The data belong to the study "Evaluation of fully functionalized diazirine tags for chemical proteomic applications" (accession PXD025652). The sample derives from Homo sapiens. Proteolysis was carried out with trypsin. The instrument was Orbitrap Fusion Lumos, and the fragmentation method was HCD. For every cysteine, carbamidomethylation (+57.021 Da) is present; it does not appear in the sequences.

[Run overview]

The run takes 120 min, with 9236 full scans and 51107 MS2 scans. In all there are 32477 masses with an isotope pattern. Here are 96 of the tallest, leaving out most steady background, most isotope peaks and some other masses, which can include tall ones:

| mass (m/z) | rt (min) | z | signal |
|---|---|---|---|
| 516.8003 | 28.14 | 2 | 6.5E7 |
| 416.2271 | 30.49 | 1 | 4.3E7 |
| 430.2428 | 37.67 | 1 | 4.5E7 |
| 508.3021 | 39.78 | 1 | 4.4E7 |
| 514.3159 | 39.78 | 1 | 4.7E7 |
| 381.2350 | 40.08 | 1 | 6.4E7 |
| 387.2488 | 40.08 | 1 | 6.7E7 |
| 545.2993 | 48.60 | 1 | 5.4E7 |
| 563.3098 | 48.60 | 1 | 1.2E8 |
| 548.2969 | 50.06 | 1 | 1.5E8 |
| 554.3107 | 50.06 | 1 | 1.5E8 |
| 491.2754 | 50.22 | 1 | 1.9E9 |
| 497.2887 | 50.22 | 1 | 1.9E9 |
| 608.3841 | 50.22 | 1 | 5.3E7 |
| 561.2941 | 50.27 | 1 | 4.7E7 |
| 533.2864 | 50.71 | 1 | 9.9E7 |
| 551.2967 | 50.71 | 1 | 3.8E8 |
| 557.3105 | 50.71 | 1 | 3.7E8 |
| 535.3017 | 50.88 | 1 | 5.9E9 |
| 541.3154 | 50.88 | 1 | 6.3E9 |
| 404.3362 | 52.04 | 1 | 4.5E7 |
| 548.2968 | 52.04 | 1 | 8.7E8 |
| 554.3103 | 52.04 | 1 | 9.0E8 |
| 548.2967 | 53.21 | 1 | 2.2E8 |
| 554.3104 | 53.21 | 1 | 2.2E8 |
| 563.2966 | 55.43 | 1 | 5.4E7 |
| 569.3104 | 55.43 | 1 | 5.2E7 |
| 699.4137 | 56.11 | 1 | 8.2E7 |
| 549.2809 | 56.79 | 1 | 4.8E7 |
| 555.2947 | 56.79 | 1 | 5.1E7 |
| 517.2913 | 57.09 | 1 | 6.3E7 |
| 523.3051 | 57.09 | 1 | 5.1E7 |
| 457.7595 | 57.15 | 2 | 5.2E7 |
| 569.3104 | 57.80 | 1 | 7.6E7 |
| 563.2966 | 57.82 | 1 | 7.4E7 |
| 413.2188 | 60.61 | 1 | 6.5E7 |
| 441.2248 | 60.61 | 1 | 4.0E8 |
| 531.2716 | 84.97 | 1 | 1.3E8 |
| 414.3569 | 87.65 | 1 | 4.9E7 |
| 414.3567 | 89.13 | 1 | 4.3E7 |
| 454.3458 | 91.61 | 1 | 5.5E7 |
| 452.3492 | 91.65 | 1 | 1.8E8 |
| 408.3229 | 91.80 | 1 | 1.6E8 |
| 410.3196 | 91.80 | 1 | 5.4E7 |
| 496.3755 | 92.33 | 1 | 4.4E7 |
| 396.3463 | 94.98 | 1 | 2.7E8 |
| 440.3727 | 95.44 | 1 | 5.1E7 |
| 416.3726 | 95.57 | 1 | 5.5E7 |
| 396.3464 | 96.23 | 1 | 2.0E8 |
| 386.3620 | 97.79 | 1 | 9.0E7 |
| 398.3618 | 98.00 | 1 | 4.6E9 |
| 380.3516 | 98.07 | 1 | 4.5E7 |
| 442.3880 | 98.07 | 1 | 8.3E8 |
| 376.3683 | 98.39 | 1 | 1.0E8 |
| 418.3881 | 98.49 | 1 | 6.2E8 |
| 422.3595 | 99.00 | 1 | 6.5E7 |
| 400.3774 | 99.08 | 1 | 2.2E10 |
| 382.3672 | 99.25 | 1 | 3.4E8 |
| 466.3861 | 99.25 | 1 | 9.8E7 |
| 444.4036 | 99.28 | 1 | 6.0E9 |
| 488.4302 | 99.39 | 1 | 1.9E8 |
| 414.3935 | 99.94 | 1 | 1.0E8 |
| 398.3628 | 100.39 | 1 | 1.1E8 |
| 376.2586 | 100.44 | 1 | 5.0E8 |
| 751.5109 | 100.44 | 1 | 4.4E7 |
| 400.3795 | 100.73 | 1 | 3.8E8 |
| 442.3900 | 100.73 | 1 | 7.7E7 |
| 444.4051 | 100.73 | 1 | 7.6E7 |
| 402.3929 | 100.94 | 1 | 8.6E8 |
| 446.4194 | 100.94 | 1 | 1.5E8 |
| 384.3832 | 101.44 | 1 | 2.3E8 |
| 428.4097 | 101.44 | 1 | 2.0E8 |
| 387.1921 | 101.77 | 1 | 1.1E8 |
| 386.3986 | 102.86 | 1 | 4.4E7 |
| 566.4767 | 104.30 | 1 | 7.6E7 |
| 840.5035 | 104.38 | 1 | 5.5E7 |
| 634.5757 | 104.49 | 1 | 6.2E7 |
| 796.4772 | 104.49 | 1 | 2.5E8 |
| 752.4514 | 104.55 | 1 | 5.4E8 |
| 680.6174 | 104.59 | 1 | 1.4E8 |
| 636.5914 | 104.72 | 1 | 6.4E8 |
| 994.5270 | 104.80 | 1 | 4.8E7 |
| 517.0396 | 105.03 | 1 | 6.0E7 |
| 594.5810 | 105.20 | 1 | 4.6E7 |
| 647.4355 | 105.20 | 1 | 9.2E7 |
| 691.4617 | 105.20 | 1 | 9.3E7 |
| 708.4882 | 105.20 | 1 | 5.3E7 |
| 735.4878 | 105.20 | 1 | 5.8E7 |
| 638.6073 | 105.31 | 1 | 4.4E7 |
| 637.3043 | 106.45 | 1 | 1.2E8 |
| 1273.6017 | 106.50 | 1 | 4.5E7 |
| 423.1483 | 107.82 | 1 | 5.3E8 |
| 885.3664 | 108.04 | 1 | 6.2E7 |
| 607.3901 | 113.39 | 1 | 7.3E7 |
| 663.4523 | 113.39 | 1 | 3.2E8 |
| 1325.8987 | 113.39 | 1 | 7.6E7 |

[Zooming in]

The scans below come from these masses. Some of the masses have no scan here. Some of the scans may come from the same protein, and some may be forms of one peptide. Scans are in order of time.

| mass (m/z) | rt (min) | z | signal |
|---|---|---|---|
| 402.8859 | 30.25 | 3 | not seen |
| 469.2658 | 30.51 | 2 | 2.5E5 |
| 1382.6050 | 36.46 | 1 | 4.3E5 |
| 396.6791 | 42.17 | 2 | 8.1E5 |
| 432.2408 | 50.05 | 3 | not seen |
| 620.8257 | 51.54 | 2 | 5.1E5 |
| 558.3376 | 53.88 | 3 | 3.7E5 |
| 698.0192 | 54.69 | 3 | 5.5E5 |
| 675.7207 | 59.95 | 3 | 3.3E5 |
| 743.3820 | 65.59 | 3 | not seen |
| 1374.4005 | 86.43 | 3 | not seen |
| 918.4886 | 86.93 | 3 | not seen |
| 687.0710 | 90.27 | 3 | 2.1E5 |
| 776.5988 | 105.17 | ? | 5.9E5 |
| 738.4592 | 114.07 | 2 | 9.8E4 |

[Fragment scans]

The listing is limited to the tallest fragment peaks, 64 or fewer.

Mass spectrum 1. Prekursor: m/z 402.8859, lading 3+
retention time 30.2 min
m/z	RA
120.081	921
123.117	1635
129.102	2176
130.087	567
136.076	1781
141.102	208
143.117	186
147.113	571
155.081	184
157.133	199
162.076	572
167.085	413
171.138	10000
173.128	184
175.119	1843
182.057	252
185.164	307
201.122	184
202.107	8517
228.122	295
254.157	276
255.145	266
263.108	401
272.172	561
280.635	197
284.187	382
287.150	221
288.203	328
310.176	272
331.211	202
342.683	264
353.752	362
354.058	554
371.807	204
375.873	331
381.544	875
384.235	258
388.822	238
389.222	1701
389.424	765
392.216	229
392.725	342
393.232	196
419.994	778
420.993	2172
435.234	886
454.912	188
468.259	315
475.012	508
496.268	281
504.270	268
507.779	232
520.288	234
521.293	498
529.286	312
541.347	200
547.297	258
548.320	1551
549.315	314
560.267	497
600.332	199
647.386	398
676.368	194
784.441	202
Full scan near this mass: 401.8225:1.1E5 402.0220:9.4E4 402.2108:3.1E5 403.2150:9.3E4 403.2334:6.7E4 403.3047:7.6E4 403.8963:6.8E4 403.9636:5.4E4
Labelled peaks:
120.081,imm(F)
136.076,imm(Y)
175.119,y1
255.145,y2-NH3
272.172,y2
280.635,b4++
392.725,y6++
435.234,y3
496.268,b4-CH4SO
548.320,y4
560.267,b4
647.386,y5
784.441,y6
Best hit: KFM[+15.9949]HVLYPR 0.99
From: Protein YIPF6 (YIPF6, Q96EC8)

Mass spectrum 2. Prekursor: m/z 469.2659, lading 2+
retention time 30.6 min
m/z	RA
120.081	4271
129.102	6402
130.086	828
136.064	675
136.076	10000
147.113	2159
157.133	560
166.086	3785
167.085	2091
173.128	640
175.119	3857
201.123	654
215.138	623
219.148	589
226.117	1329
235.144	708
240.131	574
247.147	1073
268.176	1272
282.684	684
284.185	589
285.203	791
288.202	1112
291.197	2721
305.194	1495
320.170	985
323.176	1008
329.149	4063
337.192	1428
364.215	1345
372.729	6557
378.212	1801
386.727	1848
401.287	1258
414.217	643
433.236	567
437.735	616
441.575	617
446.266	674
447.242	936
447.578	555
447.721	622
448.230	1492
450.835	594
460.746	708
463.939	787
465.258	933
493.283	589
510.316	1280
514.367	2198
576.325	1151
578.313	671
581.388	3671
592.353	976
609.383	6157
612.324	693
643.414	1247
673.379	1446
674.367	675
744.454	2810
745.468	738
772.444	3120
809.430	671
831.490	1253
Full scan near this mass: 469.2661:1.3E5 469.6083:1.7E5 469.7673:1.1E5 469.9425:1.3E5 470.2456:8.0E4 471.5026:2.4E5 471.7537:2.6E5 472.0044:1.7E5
Labelled peaks:
120.081,imm(F)
136.076,imm(Y)
166.086,y1
226.117,internal-PQ
247.147,b4-NH3++
268.176,b2-NH3
285.203,b2
305.194,b5++
329.149,y2
378.212,b6-NH3++
386.727,b6++
493.283,b4-NH3
510.316,b4
581.388,a5
592.353,b5-NH3
609.383,b5
744.454,a6
772.444,b6
809.430,y6
Best hit: KRPQVYF 0.98
From: Receptor expression-enhancing protein 3 (REEP3, Q6NUK4)
Probable co-eluting peptide: RYQKSTELLIR (3+), giving y1 175.119, y2 288.202, b2 320.170, y3 401.287, b3 448.230, y4 514.367, b4 576.325, y5 643.414, y7 831.490

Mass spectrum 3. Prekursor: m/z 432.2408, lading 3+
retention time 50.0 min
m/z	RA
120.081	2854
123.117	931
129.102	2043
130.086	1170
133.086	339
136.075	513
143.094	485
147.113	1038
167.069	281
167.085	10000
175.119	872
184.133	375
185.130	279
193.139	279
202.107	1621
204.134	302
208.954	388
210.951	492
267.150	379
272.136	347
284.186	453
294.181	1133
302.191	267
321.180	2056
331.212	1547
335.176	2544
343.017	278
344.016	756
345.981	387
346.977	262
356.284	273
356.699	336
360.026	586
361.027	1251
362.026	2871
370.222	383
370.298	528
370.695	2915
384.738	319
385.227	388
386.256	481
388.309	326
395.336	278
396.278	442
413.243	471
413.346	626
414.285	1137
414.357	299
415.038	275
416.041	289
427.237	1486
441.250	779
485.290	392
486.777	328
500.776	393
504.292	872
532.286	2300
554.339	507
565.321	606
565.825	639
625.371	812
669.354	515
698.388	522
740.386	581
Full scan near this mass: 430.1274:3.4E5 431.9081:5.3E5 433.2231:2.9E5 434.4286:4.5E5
Labelled peaks:
120.081,imm(F)
129.102,y1-H2O
130.086,y1-NH3
147.113,y1
272.136,b2
294.181,y2
335.176,b5++
370.695,b6++
385.227,b3
427.237,b7++
441.250,y3
500.776,b8++
504.292,a4
532.286,b4
554.339,y4
625.371,y5
669.354,b5
740.386,b6
Best hit: DRLFHALFFK picked at isotope +1 0.90
From: Membralin (TMEM259, Q4ZIN3)

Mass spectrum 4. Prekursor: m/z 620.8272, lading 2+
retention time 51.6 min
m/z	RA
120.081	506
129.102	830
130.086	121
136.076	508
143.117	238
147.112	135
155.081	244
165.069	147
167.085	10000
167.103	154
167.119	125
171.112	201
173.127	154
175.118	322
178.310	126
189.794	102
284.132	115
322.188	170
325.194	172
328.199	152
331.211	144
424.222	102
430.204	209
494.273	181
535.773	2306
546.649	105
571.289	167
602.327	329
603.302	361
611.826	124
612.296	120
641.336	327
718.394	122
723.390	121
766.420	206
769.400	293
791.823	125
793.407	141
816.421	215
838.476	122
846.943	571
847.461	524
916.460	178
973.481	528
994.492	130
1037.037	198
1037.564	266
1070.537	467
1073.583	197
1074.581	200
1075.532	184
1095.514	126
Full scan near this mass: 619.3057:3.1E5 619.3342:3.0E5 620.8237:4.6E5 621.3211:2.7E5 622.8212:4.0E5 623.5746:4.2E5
Labelled peaks:
120.081,imm(F)
143.117,a2
171.112,b2
175.118,y1
430.204,internal-PGFQ
494.273,y4
535.773,y9++
571.289,y10++
611.826,precursor-H2O++
641.336,y5
769.400,y6
916.460,y7
973.481,y8
1070.537,y9
Best hit: VAPGFQFFATR 0.99
From: Midasin (MDN1, Q9NU22)

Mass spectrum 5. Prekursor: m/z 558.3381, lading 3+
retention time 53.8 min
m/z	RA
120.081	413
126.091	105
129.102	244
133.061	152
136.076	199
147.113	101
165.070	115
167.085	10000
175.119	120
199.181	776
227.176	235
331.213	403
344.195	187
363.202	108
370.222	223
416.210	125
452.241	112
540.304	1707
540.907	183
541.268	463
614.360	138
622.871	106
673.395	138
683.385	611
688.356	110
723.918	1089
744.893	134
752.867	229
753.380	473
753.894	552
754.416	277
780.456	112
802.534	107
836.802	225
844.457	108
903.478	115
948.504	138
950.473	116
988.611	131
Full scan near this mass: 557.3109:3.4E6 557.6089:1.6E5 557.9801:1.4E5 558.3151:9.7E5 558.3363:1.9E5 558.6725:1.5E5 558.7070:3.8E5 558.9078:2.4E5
Labelled peaks:
129.102,y1-H2O
147.113,y1
199.181,a2
227.176,b2
540.304,b5-NH3
614.360,y10-NH3++
622.871,y10++
673.395,y11++
723.918,y12++
780.456,y13++
802.534,y7
988.611,y8
Best hit: LITTQQWLIKLTSK 0.99
From: ATP synthase F(0) complex subunit a (MT-ATP6, P00846)

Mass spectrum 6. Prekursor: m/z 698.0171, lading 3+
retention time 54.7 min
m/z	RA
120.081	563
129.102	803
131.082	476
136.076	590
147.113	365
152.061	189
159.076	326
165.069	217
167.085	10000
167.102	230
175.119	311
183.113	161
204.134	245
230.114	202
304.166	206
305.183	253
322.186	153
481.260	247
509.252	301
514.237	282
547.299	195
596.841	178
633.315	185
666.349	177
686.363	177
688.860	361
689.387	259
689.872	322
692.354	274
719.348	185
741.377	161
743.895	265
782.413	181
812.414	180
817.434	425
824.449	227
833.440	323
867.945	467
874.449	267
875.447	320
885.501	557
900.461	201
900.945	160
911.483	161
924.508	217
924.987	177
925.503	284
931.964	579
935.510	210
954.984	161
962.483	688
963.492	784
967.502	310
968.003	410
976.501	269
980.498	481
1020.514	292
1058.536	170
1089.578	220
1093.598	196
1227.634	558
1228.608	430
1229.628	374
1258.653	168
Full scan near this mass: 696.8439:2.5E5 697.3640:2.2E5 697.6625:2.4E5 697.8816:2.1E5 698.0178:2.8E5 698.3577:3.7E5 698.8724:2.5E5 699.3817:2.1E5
Labelled peaks:
120.081,imm(F)
131.082,a2
136.076,imm(Y)
159.076,b2
175.119,y1
230.114,b3
686.363,y11++
692.354,precursor-NH3+++
741.377,y5
743.895,y12++
812.414,y6
817.434,y13++
867.945,y14++
911.483,y7
931.964,y16++
967.502,y17++
968.003,y17++ isotope
1058.536,y8
1258.653,y10
Best hit: SAAGATFDLSLFVAQKM[+15.9949]YR 0.90
From: Mitochondrial import receptor subunit TOM22 homolog (TOMM22, Q9NS69)

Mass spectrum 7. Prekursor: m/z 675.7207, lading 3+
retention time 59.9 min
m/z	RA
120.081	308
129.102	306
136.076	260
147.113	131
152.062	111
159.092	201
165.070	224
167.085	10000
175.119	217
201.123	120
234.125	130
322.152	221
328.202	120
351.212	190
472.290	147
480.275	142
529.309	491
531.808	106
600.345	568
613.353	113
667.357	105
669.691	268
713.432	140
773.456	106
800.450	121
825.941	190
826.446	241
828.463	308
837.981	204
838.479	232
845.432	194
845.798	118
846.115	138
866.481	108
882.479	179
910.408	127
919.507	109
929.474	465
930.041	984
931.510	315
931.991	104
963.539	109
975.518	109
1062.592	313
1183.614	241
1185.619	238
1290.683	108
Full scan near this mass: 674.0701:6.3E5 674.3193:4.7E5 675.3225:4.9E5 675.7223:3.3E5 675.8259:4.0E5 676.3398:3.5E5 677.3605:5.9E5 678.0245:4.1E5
Labelled peaks:
136.076,imm(Y)
175.119,y1
531.808,b9++
600.345,b5
613.353,y10++
713.432,b6
800.450,b7
963.539,b8
1062.592,b9
Best hit: KTVRDISYVLATNIYLR 0.90
From: Probable C-mannosyltransferase DPY19L2 (DPY19L2, Q6NUT2)

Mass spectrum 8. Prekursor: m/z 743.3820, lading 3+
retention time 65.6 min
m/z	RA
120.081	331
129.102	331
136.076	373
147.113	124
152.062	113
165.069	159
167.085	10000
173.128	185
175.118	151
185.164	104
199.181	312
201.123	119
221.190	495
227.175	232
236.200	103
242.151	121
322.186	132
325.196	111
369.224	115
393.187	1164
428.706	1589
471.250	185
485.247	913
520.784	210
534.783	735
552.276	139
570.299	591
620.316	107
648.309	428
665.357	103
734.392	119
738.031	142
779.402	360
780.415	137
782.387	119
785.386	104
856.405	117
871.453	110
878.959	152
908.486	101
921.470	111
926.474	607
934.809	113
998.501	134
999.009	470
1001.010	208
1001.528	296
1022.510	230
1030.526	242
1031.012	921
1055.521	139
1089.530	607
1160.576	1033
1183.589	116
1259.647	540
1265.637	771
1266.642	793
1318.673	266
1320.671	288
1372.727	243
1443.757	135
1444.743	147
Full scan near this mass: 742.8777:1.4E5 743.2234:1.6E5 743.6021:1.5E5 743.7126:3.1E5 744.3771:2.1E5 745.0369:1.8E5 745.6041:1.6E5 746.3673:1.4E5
Labelled peaks:
120.081,imm(F)
136.076,imm(Y)
175.118,y1
322.186,internal-HAL
393.187,b6++
428.706,b7++
485.247,b8++
534.783,b9++
552.276,y4
570.299,b10++
620.316,a5
648.309,b5
665.357,y5
779.402,y6
782.387,b13++
856.405,b7
926.474,y7
1089.530,y8
1160.576,y9
1259.647,y10
1372.727,y11
1443.757,y12
Best hit: RNDYVHALVAYFNIEFTR 0.99
From: Protein arginine N-methyltransferase 1 (PRMT1, Q99873)

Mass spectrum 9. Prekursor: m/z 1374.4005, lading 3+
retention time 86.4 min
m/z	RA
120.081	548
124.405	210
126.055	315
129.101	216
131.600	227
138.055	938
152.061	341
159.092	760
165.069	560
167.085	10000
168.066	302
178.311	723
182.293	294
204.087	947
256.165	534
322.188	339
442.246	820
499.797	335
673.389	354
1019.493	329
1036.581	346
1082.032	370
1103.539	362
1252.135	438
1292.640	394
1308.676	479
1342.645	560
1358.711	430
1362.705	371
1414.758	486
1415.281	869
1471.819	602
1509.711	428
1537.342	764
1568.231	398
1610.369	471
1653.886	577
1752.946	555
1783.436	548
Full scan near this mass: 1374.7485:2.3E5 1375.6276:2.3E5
Labelled peaks:
120.081,imm(F)
159.092,imm(W)
256.165,b3
442.246,b4
1252.135,y20++
1308.676,y21++
1414.758,y23++
1610.369,y26++
1653.886,y27++
1783.436,y30++
Best hit: AALWIGTTSFMILVLPVVFETEKLQM[+15.9949]EQQQQLQQR picked at isotope +1 0.60
From: Mitochondrial import receptor subunit TOM22 homolog (TOMM22, Q9NS69), if the peptide is right

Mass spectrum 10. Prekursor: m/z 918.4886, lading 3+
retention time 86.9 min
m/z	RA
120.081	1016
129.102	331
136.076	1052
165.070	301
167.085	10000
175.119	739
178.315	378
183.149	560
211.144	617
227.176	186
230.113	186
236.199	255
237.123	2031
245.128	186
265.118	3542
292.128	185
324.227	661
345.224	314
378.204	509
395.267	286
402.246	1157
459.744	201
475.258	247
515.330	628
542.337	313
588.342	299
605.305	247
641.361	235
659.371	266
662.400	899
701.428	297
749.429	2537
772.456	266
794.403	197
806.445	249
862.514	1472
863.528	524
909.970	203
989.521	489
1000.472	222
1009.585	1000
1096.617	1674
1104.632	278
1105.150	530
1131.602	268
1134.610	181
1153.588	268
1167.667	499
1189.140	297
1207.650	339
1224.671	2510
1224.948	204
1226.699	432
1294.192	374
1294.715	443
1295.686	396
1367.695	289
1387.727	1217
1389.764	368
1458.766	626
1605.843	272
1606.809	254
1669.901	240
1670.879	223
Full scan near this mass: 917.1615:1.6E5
Labelled peaks:
120.081,imm(F)
136.076,imm(Y)
175.119,y1
183.149,internal-IP-CO
211.144,internal-IP
227.176,internal-IL
230.113,internal-TQ
237.123,a2
265.118,b2
292.128,internal-AYG
324.227,internal-IPI
345.224,y3
378.204,b3
395.267,internal-PILA
402.246,y4
475.258,b4
515.330,y5
542.337,internal-PILAF
588.342,b5
662.400,y6
701.428,b6
749.429,y7
772.456,b7
794.403,y15-H2O++
862.514,y8
1009.585,y9
1096.617,y10
1131.602,b10-NH3
1167.667,y11
1207.650,y12-NH3
1224.671,y12
1295.686,b11
1387.727,y13
1458.766,y14
Best hit: TYIPILAFTQM[+15.9949]AYGASFLSFLGGIR 0.90
From: Transmembrane protein 69 (TMEM69, Q5SWH9)

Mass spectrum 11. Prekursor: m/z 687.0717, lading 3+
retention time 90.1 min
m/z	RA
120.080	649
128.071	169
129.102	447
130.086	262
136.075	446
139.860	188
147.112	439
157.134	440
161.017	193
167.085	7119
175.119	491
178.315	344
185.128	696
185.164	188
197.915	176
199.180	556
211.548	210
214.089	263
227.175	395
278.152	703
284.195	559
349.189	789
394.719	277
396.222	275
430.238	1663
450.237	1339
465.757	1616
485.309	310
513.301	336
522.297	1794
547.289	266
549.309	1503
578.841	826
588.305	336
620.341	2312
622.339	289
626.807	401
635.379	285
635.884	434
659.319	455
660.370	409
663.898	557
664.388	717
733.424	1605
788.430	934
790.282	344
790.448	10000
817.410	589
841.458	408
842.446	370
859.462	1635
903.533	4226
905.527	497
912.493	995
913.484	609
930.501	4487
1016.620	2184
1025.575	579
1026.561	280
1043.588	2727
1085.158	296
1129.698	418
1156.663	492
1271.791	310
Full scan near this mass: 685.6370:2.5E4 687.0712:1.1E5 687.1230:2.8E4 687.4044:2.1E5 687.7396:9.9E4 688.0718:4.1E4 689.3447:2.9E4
Labelled peaks:
120.080,imm(F)
129.102,y1-H2O
130.086,y1-NH3
147.112,y1
157.134,a2
185.128,b2
199.180,internal-IL-CO
227.175,internal-IL
278.152,y2
284.195,internal-LLG
349.189,y3
450.237,y4
549.309,y5
588.305,b6
620.341,y6
733.424,y7
788.430,b8
790.448,y8
841.458,b9-H2O
842.446,b9-NH3
859.462,b9
903.533,y9
912.493,b10-H2O
913.484,b10-NH3
930.501,b10
1016.620,y10
1025.575,b11-H2O
1026.561,b11-NH3
1043.588,b11
1129.698,y11
1156.663,b12
Best hit: IAAQGFTVAAILLGLAVTAMK 0.99
From: HIG1 domain family member 2A, mitochondrial (HIGD2A, Q9BW72)

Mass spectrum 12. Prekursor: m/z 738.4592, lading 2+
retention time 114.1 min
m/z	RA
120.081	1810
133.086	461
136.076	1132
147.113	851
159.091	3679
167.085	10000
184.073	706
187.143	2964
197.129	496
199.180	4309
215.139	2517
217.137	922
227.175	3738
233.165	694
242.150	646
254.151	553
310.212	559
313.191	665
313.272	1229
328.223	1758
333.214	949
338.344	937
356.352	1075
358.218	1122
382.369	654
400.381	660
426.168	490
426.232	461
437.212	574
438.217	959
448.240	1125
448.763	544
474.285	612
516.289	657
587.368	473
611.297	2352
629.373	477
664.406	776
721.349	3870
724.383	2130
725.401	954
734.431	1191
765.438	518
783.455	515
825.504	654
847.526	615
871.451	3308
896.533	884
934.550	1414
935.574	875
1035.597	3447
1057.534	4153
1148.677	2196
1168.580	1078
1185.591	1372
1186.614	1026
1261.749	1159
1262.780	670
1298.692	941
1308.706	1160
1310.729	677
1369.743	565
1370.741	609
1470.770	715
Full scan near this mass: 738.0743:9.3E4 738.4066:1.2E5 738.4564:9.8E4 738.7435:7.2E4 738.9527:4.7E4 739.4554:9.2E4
Labelled peaks:
120.081,imm(F)
159.091,imm(W)
187.143,a2
197.129,b2-H2O
215.139,b2
310.212,b3-H2O
328.223,b3
474.285,y3
587.368,y4
734.431,y5
847.526,y6
934.550,y7
1035.597,y8
1148.677,y9
1261.749,y10
Best hit: TLLLTSLFLWIR 0.90
From: NADH-ubiquinone oxidoreductase chain 1 (MT-ND1, P03886)
Probable co-eluting peptide: IIMIGTLTALQWFIYDSVK (3+), giving y1 147.113, b2 227.175, y3 333.214, b3 358.218, y4 448.240, b6 629.373, y6 724.383, y7 871.451, y8 1057.534, y9 1185.591, y12 1470.770

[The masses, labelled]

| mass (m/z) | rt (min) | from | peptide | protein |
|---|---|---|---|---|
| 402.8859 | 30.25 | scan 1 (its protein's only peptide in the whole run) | KFM[+15.9949]HVLYPR | YIPF6 (rests on one peptide) |
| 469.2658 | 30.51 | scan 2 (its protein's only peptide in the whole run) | KRPQVYF | REEP3 (rests on one peptide) |
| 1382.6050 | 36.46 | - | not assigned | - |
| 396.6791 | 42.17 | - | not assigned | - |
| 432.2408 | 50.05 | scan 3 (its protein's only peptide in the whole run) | DRLFHALFFK picked at isotope +1 | TMEM259 (rests on one peptide) |
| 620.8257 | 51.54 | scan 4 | VAPGFQFFATR | MDN1 |
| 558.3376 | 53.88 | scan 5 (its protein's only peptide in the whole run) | LITTQQWLIKLTSK | MT-ATP6 (rests on one peptide) |
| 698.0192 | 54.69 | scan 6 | SAAGATFDLSLFVAQKM[+15.9949]YR | TOMM22 |
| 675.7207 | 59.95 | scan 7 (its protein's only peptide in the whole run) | KTVRDISYVLATNIYLR | DPY19L2 (rests on one peptide) |
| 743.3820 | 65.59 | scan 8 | RNDYVHALVAYFNIEFTR | PRMT1 |
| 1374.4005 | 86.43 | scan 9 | AALWIGTTSFMILVLPVVFETEKLQM[+15.9949]EQQQQLQQR picked at isotope +1 (uncertain) | TOMM22, if the peptide is right |
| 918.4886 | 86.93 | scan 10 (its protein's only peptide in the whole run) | TYIPILAFTQM[+15.9949]AYGASFLSFLGGIR | TMEM69 (rests on one peptide) |
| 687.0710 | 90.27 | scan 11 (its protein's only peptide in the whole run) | IAAQGFTVAAILLGLAVTAMK | HIGD2A (rests on one peptide) |
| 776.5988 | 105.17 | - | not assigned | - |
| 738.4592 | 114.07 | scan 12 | TLLLTSLFLWIR | MT-ND1 |